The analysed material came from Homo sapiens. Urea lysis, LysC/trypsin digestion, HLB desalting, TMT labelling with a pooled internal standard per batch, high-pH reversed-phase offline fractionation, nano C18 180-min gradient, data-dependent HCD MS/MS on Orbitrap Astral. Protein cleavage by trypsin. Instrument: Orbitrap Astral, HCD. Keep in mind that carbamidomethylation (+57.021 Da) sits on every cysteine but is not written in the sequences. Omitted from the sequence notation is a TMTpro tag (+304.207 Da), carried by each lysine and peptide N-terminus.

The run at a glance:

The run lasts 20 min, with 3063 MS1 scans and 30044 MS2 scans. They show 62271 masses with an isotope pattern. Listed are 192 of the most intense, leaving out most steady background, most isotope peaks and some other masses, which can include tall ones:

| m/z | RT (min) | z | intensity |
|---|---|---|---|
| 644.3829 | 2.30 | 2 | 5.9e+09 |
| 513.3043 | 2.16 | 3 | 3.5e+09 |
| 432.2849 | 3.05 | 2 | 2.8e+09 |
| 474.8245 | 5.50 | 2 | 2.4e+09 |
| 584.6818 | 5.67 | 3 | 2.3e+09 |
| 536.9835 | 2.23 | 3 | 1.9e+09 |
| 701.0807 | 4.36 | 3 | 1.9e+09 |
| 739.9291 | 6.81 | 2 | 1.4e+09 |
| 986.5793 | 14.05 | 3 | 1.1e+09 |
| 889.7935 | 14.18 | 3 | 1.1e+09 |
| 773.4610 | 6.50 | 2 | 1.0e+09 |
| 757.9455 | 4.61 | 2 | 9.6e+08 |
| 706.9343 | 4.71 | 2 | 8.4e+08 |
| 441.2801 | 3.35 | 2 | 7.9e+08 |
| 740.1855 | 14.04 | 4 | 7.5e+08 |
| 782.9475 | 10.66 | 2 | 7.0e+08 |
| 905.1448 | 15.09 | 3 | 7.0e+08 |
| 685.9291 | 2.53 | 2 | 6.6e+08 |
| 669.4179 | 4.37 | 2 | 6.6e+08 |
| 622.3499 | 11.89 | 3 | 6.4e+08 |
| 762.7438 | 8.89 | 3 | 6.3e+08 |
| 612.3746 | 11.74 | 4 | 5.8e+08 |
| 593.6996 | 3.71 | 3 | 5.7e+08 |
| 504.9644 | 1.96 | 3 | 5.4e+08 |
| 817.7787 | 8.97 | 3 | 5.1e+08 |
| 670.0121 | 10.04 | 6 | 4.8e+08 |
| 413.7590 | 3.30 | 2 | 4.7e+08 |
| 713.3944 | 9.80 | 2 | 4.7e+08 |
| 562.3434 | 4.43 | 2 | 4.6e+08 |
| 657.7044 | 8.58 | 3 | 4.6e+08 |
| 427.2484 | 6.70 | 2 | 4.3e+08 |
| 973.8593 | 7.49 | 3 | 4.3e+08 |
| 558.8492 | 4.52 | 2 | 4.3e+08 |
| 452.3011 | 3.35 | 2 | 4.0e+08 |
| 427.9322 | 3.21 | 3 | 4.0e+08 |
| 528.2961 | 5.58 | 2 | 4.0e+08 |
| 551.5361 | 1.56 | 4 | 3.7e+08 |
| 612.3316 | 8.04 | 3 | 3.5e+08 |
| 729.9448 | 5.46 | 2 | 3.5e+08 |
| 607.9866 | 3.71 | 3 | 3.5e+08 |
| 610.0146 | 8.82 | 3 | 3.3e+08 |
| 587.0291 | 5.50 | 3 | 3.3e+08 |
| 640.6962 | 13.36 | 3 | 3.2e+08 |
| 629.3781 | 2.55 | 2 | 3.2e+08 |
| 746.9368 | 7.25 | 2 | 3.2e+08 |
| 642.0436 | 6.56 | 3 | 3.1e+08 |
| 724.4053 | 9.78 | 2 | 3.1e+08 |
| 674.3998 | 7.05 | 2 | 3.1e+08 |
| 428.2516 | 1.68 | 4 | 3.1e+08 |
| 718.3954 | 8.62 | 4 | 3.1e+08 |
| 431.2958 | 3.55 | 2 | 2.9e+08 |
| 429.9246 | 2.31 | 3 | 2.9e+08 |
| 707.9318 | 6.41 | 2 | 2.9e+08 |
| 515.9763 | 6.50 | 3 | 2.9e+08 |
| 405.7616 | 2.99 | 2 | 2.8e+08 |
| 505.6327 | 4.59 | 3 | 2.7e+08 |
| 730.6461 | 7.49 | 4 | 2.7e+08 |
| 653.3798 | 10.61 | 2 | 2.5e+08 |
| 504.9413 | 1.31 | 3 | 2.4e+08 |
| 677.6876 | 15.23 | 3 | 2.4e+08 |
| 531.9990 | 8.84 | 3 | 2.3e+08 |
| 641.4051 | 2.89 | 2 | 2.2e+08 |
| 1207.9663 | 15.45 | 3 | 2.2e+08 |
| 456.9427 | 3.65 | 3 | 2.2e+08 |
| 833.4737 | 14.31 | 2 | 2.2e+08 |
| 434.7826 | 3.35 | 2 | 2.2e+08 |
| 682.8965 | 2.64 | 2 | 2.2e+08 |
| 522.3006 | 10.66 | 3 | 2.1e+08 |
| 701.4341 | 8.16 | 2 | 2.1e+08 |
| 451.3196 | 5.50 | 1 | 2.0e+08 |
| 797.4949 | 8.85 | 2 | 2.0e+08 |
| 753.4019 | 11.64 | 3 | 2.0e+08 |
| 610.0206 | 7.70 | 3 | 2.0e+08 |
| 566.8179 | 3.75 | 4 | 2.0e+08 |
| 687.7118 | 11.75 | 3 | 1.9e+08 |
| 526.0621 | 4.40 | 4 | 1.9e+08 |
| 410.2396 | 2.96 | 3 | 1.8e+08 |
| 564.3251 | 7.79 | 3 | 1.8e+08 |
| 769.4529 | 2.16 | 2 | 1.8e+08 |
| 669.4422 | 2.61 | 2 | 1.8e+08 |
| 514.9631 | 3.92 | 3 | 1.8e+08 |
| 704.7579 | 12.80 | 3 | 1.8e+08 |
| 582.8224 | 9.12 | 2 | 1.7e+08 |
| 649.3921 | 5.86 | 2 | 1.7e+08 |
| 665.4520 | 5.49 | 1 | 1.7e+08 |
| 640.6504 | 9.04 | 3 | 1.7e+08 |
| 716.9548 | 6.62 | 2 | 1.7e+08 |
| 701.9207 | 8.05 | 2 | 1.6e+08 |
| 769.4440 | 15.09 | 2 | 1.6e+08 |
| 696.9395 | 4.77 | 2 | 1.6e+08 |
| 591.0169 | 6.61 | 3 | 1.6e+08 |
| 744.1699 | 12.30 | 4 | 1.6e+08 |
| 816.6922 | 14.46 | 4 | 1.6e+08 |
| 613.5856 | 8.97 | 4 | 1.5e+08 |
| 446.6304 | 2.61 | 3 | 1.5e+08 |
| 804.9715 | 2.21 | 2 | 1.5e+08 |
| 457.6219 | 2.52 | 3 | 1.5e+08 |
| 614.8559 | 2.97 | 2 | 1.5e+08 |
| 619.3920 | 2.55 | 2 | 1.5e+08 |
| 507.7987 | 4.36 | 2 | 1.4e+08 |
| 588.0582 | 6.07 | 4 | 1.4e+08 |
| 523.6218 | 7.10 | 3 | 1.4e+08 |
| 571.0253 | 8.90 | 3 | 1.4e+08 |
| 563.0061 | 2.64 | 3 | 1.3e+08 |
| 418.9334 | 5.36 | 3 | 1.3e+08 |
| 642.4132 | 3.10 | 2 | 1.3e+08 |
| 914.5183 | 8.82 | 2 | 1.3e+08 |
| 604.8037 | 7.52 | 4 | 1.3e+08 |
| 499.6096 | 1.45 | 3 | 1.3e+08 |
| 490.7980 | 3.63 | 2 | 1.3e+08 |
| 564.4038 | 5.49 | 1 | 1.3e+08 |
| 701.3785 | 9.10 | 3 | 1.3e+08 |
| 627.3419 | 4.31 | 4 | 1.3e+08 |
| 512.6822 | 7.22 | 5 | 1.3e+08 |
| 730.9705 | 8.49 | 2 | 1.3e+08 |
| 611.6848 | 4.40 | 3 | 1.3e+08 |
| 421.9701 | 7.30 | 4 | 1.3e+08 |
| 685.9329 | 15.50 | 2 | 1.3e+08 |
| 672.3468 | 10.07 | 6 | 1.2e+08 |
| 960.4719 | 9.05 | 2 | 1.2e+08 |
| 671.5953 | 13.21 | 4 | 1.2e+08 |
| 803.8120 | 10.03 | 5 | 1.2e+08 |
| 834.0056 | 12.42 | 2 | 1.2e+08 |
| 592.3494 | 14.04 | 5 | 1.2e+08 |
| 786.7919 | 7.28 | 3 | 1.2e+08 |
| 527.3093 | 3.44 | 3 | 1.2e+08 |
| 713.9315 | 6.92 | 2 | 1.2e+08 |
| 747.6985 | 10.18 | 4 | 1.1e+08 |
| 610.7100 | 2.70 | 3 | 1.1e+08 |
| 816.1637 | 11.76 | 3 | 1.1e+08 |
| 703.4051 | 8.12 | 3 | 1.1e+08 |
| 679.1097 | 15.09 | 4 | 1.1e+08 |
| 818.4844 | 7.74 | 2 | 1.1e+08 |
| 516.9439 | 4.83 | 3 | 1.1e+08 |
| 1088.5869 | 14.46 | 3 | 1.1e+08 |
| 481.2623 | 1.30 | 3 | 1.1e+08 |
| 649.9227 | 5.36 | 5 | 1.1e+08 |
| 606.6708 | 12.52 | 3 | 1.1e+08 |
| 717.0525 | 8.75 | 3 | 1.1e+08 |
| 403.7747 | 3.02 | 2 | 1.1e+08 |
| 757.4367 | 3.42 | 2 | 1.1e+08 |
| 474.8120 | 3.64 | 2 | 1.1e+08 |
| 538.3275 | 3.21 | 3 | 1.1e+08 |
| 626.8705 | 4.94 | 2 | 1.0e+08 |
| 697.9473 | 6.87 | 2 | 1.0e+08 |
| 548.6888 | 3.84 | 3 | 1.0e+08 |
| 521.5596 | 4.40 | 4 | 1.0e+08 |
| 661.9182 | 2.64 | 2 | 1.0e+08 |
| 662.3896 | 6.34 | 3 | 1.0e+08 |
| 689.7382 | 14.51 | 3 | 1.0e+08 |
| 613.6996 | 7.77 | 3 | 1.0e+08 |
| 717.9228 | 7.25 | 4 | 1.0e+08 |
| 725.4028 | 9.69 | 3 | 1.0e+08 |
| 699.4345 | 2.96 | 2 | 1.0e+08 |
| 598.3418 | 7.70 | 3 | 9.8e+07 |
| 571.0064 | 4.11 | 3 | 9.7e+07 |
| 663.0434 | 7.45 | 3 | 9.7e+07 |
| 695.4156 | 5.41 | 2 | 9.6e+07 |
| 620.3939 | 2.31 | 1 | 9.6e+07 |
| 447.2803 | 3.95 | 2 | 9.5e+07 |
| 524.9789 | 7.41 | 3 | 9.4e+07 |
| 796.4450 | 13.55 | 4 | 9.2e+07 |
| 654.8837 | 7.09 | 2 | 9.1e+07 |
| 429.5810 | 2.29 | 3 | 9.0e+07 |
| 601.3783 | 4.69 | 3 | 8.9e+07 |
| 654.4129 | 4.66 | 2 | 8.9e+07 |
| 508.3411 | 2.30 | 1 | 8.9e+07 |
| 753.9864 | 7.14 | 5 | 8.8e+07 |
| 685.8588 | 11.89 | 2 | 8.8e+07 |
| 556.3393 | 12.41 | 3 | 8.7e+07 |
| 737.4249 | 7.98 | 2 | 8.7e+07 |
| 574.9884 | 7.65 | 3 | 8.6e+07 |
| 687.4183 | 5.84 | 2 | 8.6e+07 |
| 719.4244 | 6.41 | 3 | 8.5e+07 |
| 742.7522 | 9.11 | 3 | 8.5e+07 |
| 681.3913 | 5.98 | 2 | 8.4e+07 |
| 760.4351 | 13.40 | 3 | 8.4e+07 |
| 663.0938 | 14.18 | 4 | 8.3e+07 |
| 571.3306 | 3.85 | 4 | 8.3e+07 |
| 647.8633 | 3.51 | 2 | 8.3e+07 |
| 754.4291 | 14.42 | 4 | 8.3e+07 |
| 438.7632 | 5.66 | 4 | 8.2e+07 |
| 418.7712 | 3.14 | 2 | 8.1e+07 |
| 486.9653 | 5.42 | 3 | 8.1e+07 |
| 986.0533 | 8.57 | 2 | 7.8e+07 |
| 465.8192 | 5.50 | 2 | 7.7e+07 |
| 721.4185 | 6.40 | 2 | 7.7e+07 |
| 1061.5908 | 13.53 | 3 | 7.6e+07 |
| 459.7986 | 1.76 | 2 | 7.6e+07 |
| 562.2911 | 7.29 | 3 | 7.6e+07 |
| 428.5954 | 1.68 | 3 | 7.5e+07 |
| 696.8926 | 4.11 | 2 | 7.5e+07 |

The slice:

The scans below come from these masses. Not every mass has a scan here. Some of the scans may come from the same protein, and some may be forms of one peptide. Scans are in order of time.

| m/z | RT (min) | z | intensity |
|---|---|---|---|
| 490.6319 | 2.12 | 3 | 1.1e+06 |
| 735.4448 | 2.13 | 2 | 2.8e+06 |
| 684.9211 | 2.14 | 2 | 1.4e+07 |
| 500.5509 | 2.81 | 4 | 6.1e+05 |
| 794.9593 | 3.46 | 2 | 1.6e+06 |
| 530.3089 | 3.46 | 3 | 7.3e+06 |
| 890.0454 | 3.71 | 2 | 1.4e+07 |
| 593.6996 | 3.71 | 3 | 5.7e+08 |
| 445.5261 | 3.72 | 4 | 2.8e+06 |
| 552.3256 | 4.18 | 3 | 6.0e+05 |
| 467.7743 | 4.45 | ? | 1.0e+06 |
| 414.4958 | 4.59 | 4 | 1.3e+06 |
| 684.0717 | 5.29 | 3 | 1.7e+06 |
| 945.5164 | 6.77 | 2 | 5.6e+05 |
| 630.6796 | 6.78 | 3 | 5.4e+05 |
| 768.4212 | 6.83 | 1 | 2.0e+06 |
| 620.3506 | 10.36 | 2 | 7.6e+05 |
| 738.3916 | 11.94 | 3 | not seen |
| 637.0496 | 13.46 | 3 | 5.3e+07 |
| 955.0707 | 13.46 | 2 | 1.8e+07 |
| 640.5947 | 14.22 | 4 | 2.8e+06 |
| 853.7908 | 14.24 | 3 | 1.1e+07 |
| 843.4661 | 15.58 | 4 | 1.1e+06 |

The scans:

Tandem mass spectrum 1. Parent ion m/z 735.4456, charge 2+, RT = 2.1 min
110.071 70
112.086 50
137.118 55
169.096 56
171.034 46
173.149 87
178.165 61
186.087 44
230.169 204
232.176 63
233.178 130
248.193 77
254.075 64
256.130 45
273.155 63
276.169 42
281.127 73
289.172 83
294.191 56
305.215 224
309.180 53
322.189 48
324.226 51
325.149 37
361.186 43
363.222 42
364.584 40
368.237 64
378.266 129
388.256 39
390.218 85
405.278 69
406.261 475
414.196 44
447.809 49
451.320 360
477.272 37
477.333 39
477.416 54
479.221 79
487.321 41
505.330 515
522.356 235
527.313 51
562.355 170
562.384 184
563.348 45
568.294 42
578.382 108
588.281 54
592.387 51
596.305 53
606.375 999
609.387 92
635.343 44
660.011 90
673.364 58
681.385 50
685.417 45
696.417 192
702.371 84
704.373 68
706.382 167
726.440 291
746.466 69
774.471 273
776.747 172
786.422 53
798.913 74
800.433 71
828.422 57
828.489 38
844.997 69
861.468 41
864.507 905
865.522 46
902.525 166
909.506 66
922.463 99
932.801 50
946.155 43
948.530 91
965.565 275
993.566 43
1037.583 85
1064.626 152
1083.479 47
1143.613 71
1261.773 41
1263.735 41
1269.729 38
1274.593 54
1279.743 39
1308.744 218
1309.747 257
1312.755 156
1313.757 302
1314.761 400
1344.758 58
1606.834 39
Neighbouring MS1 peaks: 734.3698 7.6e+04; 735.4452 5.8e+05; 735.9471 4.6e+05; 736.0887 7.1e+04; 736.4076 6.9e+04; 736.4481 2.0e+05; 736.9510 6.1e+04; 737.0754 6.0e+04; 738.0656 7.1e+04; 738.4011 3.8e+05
Labelled peaks: 451.320 y1 +K; 522.356 y2 +A; 609.387 y3 +S; 696.417 y4 +S; 864.507 y6 +PA; 965.565 y7 +T; 1064.626 y8 +V; 406.261 b1 +T; 505.330 b2 +V; 606.375 b3 +T; 774.471 b5 +PA; 948.530 b7 +SS; 487.321 b2-H2O; 685.417 b4-H2O; 378.266 a1; 477.333 a2; 578.382 a3; 746.466 a5; 726.440 prec-H2O^2+; 169.096 internal PA; 256.130 internal PAS; 414.196 internal PASSA; 305.215 tag ion
Plausible peptides:
#1 TVTPASSAK | 0.99
Protein: Dihydropyrimidinase-related protein 2 (DPYSL2, Q16555)

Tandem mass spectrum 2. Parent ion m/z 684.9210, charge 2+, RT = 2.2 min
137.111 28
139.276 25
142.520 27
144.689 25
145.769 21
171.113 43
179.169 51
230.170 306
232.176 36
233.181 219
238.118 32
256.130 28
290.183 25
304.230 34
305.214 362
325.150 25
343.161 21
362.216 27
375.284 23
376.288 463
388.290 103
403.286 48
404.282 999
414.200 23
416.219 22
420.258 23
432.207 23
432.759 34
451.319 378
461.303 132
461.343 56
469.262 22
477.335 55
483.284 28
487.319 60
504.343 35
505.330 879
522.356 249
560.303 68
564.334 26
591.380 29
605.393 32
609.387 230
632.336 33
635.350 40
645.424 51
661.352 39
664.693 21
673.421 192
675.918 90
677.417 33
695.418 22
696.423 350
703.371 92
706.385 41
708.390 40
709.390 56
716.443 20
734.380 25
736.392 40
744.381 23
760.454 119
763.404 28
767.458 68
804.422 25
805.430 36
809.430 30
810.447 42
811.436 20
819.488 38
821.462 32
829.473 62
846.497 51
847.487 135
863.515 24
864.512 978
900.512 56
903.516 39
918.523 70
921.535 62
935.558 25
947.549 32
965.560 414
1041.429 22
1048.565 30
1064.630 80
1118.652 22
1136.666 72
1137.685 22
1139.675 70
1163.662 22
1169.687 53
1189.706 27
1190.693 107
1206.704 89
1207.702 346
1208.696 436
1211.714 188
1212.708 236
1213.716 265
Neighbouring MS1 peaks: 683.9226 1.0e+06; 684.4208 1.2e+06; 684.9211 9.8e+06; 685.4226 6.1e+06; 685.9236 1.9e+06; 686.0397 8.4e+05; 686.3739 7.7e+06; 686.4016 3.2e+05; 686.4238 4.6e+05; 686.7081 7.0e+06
Against scan 1, the neutral mass is about 101.05 Da lighter. The two peak together, so the shorter may have broken off the longer in the ion source. Shared peaks include scan 1's y1, y2, y3, y4, y6 and y7. Shifted by that mass: scan 1's b2 to 404.282 (b1 here), b3 to 505.330 (b2 here), b5 to 673.421 (b4 here), b7 to 847.487 (b6 here).
Labelled peaks: 451.319 y1 +K; 522.356 y2 +A; 609.387 y3 +S; 696.423 y4 +S; 767.458 y5 +A; 864.512 y6 +P; 432.759 y6^2+; 965.560 y7 +T; 483.284 y7^2+; 404.282 b1 +V; 505.330 b2 +T; 673.421 b4 +PA; 760.454 b5 +S; 847.487 b6 +S; 918.523 b7 +A; 591.380 y3-H2O; 846.497 y6-H2O; 947.549 y7-H2O; 487.319 b2-H2O; 829.473 b6-H2O; 900.512 b7-H2O; 376.288 a1; 477.335 a2; 645.424 a4; 819.488 a6; 675.918 prec-H2O^2+; 238.118 internal PAS-H2O; 256.130 internal PAS; 343.161 internal PASS; 414.200 internal PASSA; 305.214 tag ion
Plausible peptides:
#1 VTPASSAK | 0.99
Protein: Dihydropyrimidinase-related protein 2 (DPYSL2, Q16555)

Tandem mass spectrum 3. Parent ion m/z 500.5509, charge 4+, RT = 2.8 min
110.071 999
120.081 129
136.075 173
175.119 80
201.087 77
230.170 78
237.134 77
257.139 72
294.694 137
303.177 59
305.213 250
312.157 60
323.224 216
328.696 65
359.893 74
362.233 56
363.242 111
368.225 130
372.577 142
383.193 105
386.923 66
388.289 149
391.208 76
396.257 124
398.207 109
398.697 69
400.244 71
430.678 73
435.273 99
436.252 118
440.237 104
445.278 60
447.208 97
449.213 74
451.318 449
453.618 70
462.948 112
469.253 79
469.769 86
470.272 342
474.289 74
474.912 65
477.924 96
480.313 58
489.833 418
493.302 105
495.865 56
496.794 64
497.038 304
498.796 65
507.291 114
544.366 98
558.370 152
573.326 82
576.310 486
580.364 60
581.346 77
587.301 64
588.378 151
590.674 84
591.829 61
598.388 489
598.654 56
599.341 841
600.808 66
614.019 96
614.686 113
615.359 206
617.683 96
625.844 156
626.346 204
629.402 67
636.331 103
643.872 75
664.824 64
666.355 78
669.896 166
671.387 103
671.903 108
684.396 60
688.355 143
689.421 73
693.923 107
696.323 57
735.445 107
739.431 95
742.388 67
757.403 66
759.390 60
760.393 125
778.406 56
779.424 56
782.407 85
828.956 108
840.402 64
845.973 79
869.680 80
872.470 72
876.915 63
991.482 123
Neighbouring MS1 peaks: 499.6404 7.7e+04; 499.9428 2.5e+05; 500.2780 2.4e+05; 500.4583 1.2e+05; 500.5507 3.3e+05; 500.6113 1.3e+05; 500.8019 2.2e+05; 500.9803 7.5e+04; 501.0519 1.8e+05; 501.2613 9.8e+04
Labelled peaks: 451.318 y1 +K; 588.378 y2 +H; 294.694 y2^2+; 689.421 y3 +T; 436.252 b1 +M; 507.291 b2 +A; 636.331 b3 +E; 599.341 b5^2+ +EK; 110.071 immonium H; 305.213 tag ion
Plausible peptides:
#1 MAEEKLTHK | 0.99
Protein: Stathmin (STMN1, P16949)
Further peaks fit a co-eluting peptide: GTYLATFHQR (3+, m/z 499.94): 175.119 y1; 303.177 y2; 440.237 y3; 587.301 y4; 626.346 b3; 739.431 b4; 759.390 y6; 872.470 y7

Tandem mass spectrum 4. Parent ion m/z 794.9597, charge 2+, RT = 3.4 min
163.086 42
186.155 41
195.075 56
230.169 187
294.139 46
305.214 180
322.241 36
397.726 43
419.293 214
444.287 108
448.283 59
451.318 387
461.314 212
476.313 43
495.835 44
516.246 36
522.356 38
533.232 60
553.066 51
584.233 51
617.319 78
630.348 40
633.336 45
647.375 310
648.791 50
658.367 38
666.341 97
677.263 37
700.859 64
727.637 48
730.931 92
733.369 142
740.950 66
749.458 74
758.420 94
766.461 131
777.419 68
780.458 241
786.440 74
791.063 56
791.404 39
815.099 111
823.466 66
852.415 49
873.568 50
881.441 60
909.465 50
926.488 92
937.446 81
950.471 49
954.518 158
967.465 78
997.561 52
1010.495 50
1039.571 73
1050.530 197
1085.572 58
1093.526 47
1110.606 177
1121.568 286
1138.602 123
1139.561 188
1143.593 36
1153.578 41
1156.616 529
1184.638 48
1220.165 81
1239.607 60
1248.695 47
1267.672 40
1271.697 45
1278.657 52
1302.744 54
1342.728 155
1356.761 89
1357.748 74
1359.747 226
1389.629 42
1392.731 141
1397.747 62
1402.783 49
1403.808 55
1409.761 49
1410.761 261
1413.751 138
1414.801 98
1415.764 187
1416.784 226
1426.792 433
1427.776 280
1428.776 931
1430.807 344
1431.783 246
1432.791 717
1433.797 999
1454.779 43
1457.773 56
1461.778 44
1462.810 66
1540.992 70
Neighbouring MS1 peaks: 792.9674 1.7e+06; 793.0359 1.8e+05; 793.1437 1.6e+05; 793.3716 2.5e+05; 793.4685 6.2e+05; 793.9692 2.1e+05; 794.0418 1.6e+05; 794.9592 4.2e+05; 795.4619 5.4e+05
Labelled peaks: 451.318 y1 +K; 522.356 y2 +A; 461.314 b1 +R; 647.375 b3 +GE; 397.726 b4^2+ +F; 1138.602 b7 +CIA; 630.348 b3-NH3; 777.419 b4-NH3; 937.446 b5-NH3; 1050.530 b6-NH3; 1121.568 b7-NH3; 1110.606 a7; 786.440 prec-NH3^2+; 305.214 tag ion
Plausible peptides:
#1 RGEFCIAK | 0.95
Protein: Staphylococcal nuclease domain-containing protein 1 (SND1, Q7KZF4)

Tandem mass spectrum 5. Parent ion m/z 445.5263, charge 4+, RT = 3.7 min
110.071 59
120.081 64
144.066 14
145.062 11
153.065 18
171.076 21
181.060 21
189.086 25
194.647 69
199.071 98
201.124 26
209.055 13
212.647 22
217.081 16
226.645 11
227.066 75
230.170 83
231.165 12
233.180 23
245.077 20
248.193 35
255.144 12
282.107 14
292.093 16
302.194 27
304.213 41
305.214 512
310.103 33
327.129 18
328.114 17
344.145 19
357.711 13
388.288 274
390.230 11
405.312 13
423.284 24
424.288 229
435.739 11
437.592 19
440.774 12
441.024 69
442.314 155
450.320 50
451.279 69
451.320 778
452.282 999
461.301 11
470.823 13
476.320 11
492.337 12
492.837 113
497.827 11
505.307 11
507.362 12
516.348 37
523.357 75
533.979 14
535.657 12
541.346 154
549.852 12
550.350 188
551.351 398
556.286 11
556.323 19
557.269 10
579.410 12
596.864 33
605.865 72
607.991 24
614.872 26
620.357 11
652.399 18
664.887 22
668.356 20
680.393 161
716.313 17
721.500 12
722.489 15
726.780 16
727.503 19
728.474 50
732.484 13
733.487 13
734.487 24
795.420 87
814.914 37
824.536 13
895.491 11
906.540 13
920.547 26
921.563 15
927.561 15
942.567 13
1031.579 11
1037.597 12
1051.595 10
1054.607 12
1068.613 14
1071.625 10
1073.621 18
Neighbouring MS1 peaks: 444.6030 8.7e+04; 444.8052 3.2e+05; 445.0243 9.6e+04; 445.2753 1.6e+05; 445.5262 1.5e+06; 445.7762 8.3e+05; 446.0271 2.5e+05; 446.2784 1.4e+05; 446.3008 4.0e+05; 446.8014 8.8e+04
Labelled peaks: 451.320 y1 +K; 442.314 y2^2+ +K; 492.837 y3^2+ +T; 550.350 y4^2+ +D; 614.872 y5^2+ +E; 452.282 b1 +F; 551.351 b2 +V; 680.393 b3 +E; 795.420 b4 +D; 664.887 b6^2+ +TK; 541.346 y4-H2O^2+; 605.865 y5-H2O^2+; 424.288 a1; 523.357 a2; 652.399 a3; 441.024 prec-H2O^4+; 189.086 internal DT-CO; 199.071 internal DT-H2O; 217.081 internal DT; 227.066 internal ED-H2O; 245.077 internal ED; 344.145 internal VED; 120.081 immonium F; 305.214 tag ion
Plausible peptides:
#1 FVEDTKK | 0.99
Protein: Carbonyl reductase [NADPH] 1 (CBR1, P16152)

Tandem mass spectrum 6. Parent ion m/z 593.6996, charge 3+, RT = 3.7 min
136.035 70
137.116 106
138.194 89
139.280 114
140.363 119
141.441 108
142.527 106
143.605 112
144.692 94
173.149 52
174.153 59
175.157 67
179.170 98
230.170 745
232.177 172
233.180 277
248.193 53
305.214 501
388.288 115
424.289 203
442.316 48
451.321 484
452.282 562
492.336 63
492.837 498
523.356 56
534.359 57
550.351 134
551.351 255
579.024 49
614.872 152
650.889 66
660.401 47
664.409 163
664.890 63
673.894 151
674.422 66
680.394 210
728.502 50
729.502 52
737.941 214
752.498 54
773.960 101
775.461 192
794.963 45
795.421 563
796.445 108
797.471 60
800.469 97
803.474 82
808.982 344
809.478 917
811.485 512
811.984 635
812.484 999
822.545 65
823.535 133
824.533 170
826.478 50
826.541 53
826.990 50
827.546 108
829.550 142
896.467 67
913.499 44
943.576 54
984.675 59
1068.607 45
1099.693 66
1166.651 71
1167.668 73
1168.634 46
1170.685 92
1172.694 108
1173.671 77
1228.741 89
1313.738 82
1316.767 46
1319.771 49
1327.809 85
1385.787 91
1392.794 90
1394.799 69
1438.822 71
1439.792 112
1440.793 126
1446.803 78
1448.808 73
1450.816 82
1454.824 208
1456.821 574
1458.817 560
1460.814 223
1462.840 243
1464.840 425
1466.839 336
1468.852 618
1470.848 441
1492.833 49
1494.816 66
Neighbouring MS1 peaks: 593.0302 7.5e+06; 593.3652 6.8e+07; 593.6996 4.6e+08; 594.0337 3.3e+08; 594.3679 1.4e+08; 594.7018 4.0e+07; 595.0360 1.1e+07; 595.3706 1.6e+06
Same neutral mass as scan 5, at another charge and at about the same time. Recurring here: scan 5's b3, b4, b6^2+, y1, y2^2+, y3^2+, y4^2+ and y5^2+.
Labelled peaks: 451.321 y1 +K; 442.316 y2^2+ +K; 984.675 y3 +T; 492.837 y3^2+; 1099.693 y4 +D; 550.351 y4^2+; 1228.741 y5 +E; 614.872 y5^2+; 1327.809 y6 +V; 664.409 y6^2+; 452.282 b1 +F; 551.351 b2 +V; 680.394 b3 +E; 795.421 b4 +D; 896.467 b5 +T; 664.890 b6^2+ +K; 424.289 a1; 523.356 a2; 305.214 tag ion
Plausible peptides:
#1 FVEDTKK | 0.99
Protein: Carbonyl reductase [NADPH] 1 (CBR1, P16152)

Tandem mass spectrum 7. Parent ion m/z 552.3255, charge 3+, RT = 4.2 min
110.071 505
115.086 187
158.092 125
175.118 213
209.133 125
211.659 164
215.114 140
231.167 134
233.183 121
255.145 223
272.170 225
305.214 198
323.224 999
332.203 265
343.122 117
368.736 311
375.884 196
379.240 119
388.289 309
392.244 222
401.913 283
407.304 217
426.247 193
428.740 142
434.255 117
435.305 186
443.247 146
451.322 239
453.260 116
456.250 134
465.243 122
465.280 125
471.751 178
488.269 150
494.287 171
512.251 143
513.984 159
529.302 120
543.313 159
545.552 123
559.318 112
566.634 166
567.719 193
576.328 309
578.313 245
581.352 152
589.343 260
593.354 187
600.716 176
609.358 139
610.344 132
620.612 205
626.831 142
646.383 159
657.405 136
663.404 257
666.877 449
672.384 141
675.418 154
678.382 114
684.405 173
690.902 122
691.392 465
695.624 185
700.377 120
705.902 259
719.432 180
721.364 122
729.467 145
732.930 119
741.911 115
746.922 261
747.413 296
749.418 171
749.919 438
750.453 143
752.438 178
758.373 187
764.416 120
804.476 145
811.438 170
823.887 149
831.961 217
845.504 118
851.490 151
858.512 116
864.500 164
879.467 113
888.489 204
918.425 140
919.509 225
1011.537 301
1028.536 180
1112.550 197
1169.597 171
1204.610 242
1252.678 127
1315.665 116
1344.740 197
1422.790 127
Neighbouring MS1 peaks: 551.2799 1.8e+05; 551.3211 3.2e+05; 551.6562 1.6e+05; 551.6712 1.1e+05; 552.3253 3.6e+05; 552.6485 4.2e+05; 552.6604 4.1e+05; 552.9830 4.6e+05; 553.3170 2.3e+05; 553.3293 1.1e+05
Labelled peaks: 175.118 y1 +R; 368.736 y3^2+ +KE; 851.490 y4 +D; 426.247 y4^2+; 691.392 b4; 804.476 b5 +L; 919.509 b6 +D; 158.092 y1-NH3; 719.432 y3-NH3; 609.358 y8-H2O^2+; 392.244 a1; 305.214 tag ion
Plausible peptides:
#1 DSLALDKER | 0.85
Protein: Zinc finger CCCH domain-containing protein 13 (ZC3H13, Q5T200)

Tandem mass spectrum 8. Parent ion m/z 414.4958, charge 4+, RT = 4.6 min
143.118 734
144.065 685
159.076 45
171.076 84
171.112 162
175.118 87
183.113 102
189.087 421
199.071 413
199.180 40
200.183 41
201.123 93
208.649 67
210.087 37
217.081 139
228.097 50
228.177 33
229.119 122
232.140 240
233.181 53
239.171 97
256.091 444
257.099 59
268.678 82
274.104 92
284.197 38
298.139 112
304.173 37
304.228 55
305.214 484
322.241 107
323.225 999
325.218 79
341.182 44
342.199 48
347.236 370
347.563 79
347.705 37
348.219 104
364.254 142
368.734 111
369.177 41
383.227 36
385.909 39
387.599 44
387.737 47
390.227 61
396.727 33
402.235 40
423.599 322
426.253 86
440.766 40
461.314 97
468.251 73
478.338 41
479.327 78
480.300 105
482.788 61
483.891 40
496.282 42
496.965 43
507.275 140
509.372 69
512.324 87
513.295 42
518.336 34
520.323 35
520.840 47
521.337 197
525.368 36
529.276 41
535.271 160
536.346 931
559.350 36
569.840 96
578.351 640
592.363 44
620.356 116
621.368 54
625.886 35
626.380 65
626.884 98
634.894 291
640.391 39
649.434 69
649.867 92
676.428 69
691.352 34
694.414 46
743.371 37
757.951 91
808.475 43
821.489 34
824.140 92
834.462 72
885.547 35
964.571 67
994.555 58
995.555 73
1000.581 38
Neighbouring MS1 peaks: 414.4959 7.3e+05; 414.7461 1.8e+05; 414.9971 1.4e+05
Labelled peaks: 175.118 y1 +R; 368.734 y3^2+ +KE; 964.571 y5 +LD; 482.788 y5^2+; 507.275 b2 +DS; 620.356 b3 +L; 834.462 y4-NH3; 592.363 a3; 305.214 tag ion
Plausible peptides:
#1 DSLALDKER | 0.90
Protein: Zinc finger CCCH domain-containing protein 13 (ZC3H13, Q5T200)

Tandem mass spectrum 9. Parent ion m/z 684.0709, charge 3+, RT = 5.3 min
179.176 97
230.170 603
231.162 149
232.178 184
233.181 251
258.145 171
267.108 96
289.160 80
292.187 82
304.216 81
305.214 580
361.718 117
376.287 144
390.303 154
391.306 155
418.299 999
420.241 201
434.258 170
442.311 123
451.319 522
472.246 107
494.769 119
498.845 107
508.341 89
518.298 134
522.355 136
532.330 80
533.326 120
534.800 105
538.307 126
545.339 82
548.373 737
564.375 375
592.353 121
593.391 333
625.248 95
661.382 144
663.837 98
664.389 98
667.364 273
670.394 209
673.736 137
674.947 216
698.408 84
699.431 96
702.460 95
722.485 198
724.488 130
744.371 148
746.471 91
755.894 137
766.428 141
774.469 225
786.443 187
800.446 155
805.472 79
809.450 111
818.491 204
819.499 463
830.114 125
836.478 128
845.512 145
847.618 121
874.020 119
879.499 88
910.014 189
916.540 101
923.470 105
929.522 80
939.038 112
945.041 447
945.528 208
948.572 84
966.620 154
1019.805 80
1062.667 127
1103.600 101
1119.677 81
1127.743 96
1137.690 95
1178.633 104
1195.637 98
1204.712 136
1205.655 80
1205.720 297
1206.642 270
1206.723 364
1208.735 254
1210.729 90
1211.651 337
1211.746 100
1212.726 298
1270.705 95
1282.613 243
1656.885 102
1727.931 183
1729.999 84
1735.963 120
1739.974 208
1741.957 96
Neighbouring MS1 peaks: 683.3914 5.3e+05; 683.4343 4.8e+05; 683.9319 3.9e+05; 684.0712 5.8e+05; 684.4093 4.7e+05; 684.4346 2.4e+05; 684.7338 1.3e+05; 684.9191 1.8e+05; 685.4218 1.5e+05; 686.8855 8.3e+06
Labelled peaks: 451.319 y1 +K; 442.311 y2^2+ +K; 1127.743 y4 +PF; 564.375 y4^2+; 418.299 b1 +L; 533.326 b2 +D; 923.470 b6; 800.446 b9^2+ +PFK; 390.303 a1; 305.214 tag ion
Plausible peptides:
#1 LDSSSEPFKK | 0.95
Protein: TSC22 domain family protein 1 (TSC22D1, Q15714)

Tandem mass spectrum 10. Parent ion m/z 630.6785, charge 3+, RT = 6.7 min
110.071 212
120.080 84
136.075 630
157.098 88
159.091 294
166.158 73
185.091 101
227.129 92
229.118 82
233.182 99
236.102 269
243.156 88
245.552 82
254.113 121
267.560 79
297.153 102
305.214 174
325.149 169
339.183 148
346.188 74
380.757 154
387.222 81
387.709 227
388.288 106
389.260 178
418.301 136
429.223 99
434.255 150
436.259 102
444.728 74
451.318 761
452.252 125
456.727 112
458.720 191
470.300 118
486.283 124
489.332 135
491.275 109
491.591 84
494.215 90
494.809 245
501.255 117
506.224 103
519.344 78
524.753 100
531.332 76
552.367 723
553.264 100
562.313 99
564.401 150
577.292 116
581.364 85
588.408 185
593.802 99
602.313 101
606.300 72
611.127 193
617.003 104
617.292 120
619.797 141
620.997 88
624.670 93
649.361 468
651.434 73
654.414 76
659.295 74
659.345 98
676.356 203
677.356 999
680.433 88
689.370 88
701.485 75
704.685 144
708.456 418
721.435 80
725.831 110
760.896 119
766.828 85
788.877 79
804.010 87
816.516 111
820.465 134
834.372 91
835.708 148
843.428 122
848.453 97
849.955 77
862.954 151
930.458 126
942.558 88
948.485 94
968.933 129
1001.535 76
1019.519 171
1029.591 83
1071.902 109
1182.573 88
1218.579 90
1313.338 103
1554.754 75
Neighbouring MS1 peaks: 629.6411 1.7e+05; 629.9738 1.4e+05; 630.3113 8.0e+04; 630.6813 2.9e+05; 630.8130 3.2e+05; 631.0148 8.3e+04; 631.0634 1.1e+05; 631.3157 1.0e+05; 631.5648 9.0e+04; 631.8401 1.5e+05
Labelled peaks: 451.318 y1 +K; 552.367 y2 +T; 651.434 y3 +V; 708.456 y4 +G; 436.259 y5^2+ +Y; 942.558 y6 +A; 1029.591 y7 +S; 434.255 b1 +E; 491.275 b2 +G; 677.356 b3 +W; 948.485 b6 +PSS; 1019.519 b7 +A; 1182.573 b8 +Y; 659.345 b3-H2O; 843.428 b5-H2O; 930.458 b6-H2O; 649.361 a3; 624.670 prec-H2O^3+; 506.224 internal PSSAY; 136.075 immonium Y; 159.091 immonium W; 305.214 tag ion
Plausible peptides:
#1 EGWPSSAYGVTK | 0.99
Protein: Carbonyl reductase [NADPH] 1 (CBR1, P16152)

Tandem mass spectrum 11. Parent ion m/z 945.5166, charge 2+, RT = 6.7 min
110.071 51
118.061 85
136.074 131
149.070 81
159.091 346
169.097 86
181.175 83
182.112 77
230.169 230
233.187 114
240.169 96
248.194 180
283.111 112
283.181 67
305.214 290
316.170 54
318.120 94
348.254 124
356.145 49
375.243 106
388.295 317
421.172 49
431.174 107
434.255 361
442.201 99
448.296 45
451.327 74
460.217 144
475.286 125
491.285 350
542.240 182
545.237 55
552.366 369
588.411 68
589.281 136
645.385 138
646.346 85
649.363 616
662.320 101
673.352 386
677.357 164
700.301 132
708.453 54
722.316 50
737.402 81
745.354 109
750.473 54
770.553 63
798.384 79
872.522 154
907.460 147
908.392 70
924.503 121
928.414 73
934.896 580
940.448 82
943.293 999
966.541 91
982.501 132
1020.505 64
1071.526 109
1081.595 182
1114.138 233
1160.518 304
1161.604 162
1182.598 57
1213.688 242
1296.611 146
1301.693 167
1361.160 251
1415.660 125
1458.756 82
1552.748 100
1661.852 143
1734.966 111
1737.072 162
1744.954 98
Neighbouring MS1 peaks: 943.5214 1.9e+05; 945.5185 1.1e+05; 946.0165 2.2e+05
Same neutral mass as scan 10, at another charge and at about the same time. Shared peaks include that scan's b1, b2, b3, b8, y1, y2 and y4.
Labelled peaks: 451.327 y1 +K; 552.366 y2 +T; 708.453 y4 +GV; 1213.688 y9; 434.255 b1 +E; 491.285 b2 +G; 677.357 b3 +W; 1182.598 b8; 649.363 a3; 136.074 immonium Y; 159.091 immonium W; 305.214 tag ion
Plausible peptides:
#1 EGWPSSAYGVTK | 0.99
Protein: Carbonyl reductase [NADPH] 1 (CBR1, P16152)

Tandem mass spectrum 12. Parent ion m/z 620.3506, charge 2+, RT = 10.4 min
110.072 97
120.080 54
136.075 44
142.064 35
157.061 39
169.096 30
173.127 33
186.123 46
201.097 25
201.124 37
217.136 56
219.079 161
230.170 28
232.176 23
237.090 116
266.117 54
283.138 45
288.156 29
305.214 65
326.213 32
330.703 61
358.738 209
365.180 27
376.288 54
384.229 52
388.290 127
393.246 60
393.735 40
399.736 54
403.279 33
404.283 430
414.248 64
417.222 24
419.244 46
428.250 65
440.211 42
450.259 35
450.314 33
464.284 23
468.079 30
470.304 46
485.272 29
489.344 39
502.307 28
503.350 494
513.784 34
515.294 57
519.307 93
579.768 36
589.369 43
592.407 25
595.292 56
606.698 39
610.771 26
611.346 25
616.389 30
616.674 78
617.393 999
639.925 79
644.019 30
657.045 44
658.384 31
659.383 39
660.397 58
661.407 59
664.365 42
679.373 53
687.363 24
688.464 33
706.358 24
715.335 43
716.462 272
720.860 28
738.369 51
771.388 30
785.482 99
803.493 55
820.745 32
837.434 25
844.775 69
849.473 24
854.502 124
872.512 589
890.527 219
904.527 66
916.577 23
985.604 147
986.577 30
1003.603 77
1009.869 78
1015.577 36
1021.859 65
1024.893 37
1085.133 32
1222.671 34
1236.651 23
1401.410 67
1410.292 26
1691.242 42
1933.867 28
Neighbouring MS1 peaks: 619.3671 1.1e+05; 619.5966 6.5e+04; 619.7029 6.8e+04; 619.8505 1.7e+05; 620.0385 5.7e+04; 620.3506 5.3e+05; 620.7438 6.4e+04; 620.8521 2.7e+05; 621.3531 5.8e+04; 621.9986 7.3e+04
Labelled peaks: 237.090 y2 +MS; 404.283 b1 +V; 503.350 b2 +V; 617.393 b3 +N; 716.462 b4 +V; 803.493 b5 +S; 890.527 b6 +S; 1003.603 b7 +I; 219.079 y2-H2O; 785.482 b5-H2O; 872.512 b6-H2O; 985.604 b7-H2O; 986.577 b7-NH3; 376.288 a1; 688.464 a4; 611.346 prec-H2O^2+; 173.127 internal SI-CO; 201.124 internal SI; 288.156 internal SSI; 305.214 tag ion
Plausible peptides:
#1 VVNVSSIMS | 0.99
Protein: Carbonyl reductase [NADPH] 1 (CBR1, P16152)

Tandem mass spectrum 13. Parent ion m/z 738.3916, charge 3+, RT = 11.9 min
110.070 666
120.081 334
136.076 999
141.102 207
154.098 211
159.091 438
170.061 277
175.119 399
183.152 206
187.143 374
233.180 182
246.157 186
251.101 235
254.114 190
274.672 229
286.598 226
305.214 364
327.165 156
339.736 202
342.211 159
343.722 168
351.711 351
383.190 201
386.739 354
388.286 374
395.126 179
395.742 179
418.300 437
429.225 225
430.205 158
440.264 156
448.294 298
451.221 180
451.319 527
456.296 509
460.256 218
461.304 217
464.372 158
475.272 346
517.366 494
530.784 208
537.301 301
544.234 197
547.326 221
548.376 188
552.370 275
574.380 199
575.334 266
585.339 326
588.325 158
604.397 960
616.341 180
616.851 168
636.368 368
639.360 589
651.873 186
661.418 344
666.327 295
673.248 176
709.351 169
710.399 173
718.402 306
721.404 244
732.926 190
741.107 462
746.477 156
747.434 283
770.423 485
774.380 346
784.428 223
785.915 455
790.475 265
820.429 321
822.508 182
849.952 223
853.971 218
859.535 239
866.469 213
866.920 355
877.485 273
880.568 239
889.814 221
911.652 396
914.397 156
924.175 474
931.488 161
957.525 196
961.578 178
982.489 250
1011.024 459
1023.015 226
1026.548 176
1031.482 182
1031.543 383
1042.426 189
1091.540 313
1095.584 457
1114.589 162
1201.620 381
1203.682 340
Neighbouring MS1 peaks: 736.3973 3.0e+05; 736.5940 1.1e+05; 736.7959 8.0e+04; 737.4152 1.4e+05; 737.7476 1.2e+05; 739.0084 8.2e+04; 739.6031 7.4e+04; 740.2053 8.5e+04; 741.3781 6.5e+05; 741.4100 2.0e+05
Labelled peaks: 175.119 y1 +R; 246.157 y2 +A; 456.296 y4 +PI; 585.339 y5 +E; 770.423 y7 +GQ; 418.300 b1 +L; 517.366 b2 +V; 604.397 b3 +S; 790.475 b4 +W; 342.211 y3-NH3; 1095.584 y10-CH4SO; 136.076 immonium Y; 159.091 immonium W; 305.214 tag ion
Plausible peptides:
#1 LVSWYTLM[Oxidation]EGQEPIAR | 0.99
Protein: Ubiquitin carboxyl-terminal hydrolase 15 (USP15, Q9Y4E8)

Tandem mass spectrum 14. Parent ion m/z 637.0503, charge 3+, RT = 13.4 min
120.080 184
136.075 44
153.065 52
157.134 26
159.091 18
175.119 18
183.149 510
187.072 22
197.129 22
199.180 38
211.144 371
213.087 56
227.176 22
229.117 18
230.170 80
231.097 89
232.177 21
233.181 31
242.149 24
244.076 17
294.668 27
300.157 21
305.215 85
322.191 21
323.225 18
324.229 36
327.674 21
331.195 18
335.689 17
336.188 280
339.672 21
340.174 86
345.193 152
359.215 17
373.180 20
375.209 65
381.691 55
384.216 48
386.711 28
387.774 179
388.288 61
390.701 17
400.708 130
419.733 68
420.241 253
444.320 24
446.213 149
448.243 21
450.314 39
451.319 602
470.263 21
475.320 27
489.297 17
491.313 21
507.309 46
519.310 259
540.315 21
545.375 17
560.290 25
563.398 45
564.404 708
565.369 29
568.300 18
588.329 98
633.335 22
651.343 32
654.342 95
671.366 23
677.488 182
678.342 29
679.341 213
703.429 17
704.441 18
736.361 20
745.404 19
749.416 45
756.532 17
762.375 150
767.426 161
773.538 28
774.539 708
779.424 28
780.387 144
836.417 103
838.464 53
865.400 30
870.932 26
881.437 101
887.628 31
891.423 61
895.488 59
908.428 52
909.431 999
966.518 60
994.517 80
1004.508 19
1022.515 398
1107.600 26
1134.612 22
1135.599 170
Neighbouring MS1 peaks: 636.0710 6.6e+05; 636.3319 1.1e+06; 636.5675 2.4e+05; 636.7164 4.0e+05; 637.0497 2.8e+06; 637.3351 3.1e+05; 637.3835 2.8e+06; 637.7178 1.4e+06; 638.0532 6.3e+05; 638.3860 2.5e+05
Labelled peaks: 451.319 y1 +K; 564.404 y2 +I; 677.488 y3 +L; 774.539 y4 +P; 387.774 y4^2+; 887.628 y5 +L; 444.320 y5^2+; 420.241 b1 +D; 519.310 b2 +V; 679.341 b3 +C; 780.387 b4 +T; 909.431 b5 +E; 1022.515 b6 +L; 1135.599 b7 +L; 756.532 y4-H2O; 762.375 b4-H2O; 891.423 b5-H2O; 1004.508 b6-H2O; 491.313 a2; 651.343 a3; 881.437 a5; 994.517 a6; 1107.600 a7; 183.149 internal LP-CO; 199.180 internal LL-CO; 211.144 internal LP; 213.087 internal TE-H2O; 227.176 internal LL; 231.097 internal TE; 324.229 internal LLP; 305.215 tag ion
Plausible peptides:
#1 DVCTELLPLIK | 0.99
Protein: Carbonyl reductase [NADPH] 1 (CBR1, P16152)

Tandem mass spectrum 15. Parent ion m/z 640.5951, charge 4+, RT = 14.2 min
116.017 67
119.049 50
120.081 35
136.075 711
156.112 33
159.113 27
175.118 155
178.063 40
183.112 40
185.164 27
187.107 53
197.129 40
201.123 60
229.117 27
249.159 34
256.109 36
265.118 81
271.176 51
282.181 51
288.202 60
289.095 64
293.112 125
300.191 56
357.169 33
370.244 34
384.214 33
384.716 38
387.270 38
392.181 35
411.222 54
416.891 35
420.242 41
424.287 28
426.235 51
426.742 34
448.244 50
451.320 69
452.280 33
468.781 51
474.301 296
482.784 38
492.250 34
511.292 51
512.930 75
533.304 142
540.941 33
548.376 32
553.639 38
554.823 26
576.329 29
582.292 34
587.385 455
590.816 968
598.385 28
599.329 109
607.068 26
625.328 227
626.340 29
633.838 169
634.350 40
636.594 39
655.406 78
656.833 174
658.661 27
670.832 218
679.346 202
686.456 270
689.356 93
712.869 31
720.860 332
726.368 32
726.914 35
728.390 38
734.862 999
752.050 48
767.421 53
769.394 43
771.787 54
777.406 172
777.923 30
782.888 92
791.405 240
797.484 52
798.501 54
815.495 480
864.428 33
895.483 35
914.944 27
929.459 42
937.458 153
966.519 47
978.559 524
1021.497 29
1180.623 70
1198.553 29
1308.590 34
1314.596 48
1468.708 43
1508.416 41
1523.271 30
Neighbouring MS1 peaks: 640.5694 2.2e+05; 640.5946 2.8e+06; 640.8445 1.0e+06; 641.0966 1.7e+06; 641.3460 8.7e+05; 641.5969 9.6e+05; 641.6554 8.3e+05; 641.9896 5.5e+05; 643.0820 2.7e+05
Labelled peaks: 175.118 y1 +R; 288.202 y2 +I; 387.270 y3 +V; 474.301 y4 +S; 587.385 y5 +L; 686.456 y6 +V; 815.495 y7 +E; 978.559 y8 +Y; 420.242 b1 +D; 426.235 b4^2+ +RFQ; 482.784 b5^2+ +L; 533.304 b6^2+ +T; 1180.623 b7 +D; 590.816 b7^2+; 670.832 b8^2+ +C; 1468.708 b9 +Q; 734.862 b9^2+; 791.405 b10^2+ +I; 937.458 b12^2+ +YE; 271.176 y2-NH3; 370.244 y3-NH3; 797.484 y7-H2O; 782.888 b10-NH3^2+; 864.428 b11-NH3^2+; 159.113 internal SV-CO; 183.112 internal LS-H2O; 187.107 internal SV; 201.123 internal LS; 229.117 internal EV; 265.118 internal YE-CO; 282.181 internal VLS-H2O; 289.095 internal CQ; 293.112 internal YE; 300.191 internal VLS; 392.181 internal YEV; 120.081 immonium F; 136.075 immonium Y
Plausible peptides:
#1 DRFQLTDCQIYEVLSVIR | 0.99
Protein: Dihydropyrimidinase-related protein 2 (DPYSL2, Q16555)

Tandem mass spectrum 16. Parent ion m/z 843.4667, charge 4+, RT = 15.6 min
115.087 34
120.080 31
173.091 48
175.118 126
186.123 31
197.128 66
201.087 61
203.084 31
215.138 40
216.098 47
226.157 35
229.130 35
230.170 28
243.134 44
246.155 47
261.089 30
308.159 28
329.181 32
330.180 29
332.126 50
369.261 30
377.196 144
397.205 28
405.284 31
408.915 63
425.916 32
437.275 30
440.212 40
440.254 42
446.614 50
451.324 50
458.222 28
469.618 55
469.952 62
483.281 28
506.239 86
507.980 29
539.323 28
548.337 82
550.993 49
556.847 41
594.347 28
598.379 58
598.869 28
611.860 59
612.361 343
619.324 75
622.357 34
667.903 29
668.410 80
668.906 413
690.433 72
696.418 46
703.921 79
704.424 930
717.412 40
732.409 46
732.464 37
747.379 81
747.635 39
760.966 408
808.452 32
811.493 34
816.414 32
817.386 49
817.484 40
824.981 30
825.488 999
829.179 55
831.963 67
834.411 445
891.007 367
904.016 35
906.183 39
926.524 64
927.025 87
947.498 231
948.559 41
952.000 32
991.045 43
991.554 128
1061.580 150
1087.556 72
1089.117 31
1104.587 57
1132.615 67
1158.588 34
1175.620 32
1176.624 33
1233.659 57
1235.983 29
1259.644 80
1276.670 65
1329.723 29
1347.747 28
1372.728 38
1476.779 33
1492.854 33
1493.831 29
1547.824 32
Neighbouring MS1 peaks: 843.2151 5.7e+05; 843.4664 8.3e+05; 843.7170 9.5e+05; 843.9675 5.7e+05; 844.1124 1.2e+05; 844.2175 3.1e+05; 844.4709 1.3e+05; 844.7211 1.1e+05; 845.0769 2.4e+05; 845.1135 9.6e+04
Labelled peaks: 175.118 y1 +R; 246.155 y2 +A; 377.196 y3 +M; 506.239 y4 +E; 619.324 y5 +L; 1104.587 y9; 1175.620 y10 +A; 1276.670 y11 +T; 369.261 b1^2+ +K; 548.337 b4^2+ +TQE; 612.361 b5^2+ +Q; 668.906 b6^2+ +L; 704.424 b7^2+ +A; 760.966 b8^2+ +L; 825.488 b9^2+ +E; 891.007 b10^2+ +M; 926.524 b11^2+ +A; 991.045 b12^2+ +E; 229.130 y2-NH3; 817.386 y7-H2O; 1087.556 y9-NH3; 1158.588 y10-NH3; 1259.644 y11-NH3; 1372.728 y12-NH3; 539.323 b4-H2O^2+; 1089.117 b14-H2O^2+; 173.091 internal TA; 197.128 internal LT-H2O; 201.087 internal AE; 203.084 internal MA; 215.138 internal LT; 243.134 internal LE; 261.089 internal EM; 332.126 internal EMA; 927.025 b11^2+ isotope; 991.554 b12^2+ isotope; 1176.624 y10 isotope
Plausible peptides:
#1 KTQEQLALEMAELTARISQ[Deamidated]LEMAR as its M+1 isotope | 0.80
#2 KTQEQLALEMAELTARISQLEMAR as its M+2 isotope | 0.05
A deamidated peptide is hard to tell from a heavier isotope of the unmodified one.
Protein: Moesin (MSN, P26038)

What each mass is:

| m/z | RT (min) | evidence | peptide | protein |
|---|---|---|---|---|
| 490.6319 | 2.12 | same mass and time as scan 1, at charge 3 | TVTPASSAK | DPYSL2 |
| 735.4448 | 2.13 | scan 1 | TVTPASSAK | DPYSL2 |
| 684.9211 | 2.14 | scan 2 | VTPASSAK | DPYSL2 |
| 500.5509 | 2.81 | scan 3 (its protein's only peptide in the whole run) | MAEEKLTHK | STMN1 (rests on one peptide) |
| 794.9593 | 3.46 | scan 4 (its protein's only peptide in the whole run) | RGEFCIAK | SND1 (rests on one peptide) |
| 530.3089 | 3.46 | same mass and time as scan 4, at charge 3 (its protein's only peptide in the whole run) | RGEFCIAK | SND1 (rests on one peptide) |
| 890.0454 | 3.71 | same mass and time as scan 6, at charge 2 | FVEDTKK | CBR1 |
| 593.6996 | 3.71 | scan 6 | FVEDTKK | CBR1 |
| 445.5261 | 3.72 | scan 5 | FVEDTKK | CBR1 |
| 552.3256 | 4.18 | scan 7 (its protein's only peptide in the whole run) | DSLALDKER | ZC3H13 (rests on one peptide) |
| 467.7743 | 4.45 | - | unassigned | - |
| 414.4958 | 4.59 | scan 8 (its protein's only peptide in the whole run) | DSLALDKER | ZC3H13 (rests on one peptide) |
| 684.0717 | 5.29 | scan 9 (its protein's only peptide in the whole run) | LDSSSEPFKK | TSC22D1 (rests on one peptide) |
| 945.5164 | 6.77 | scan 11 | EGWPSSAYGVTK | CBR1 |
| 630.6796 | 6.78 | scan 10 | EGWPSSAYGVTK | CBR1 |
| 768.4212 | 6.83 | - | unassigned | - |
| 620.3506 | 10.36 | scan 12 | VVNVSSIMS | CBR1 |
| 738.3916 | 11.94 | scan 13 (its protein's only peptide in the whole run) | LVSWYTLM[Oxidation]EGQEPIAR | USP15 (rests on one peptide) |
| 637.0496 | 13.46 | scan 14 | DVCTELLPLIK | CBR1 |
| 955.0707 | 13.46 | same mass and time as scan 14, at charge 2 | DVCTELLPLIK | CBR1 |
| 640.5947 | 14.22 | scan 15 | DRFQLTDCQIYEVLSVIR | DPYSL2 |
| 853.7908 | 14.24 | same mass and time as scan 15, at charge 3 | DRFQLTDCQIYEVLSVIR | DPYSL2 |
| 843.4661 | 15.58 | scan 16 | KTQEQLALEMAELTARISQ[Deamidated]LEMAR as its M+1 isotope (uncertain) | MSN |

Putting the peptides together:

- Scans 1, 2 and 15: 3 peptides of Dihydropyrimidinase-related protein 2 (DPYSL2, Q16555). These scans cover residues 172-189 and 512-520 of its 572 residues.
- Scans 5, 6, 10, 11, 12 and 14: 4 peptides of Carbonyl reductase [NADPH] 1 (CBR1, P16152). These scans cover residues 120-130, 135-143, 175-181 and 187-198 of its 277 residues.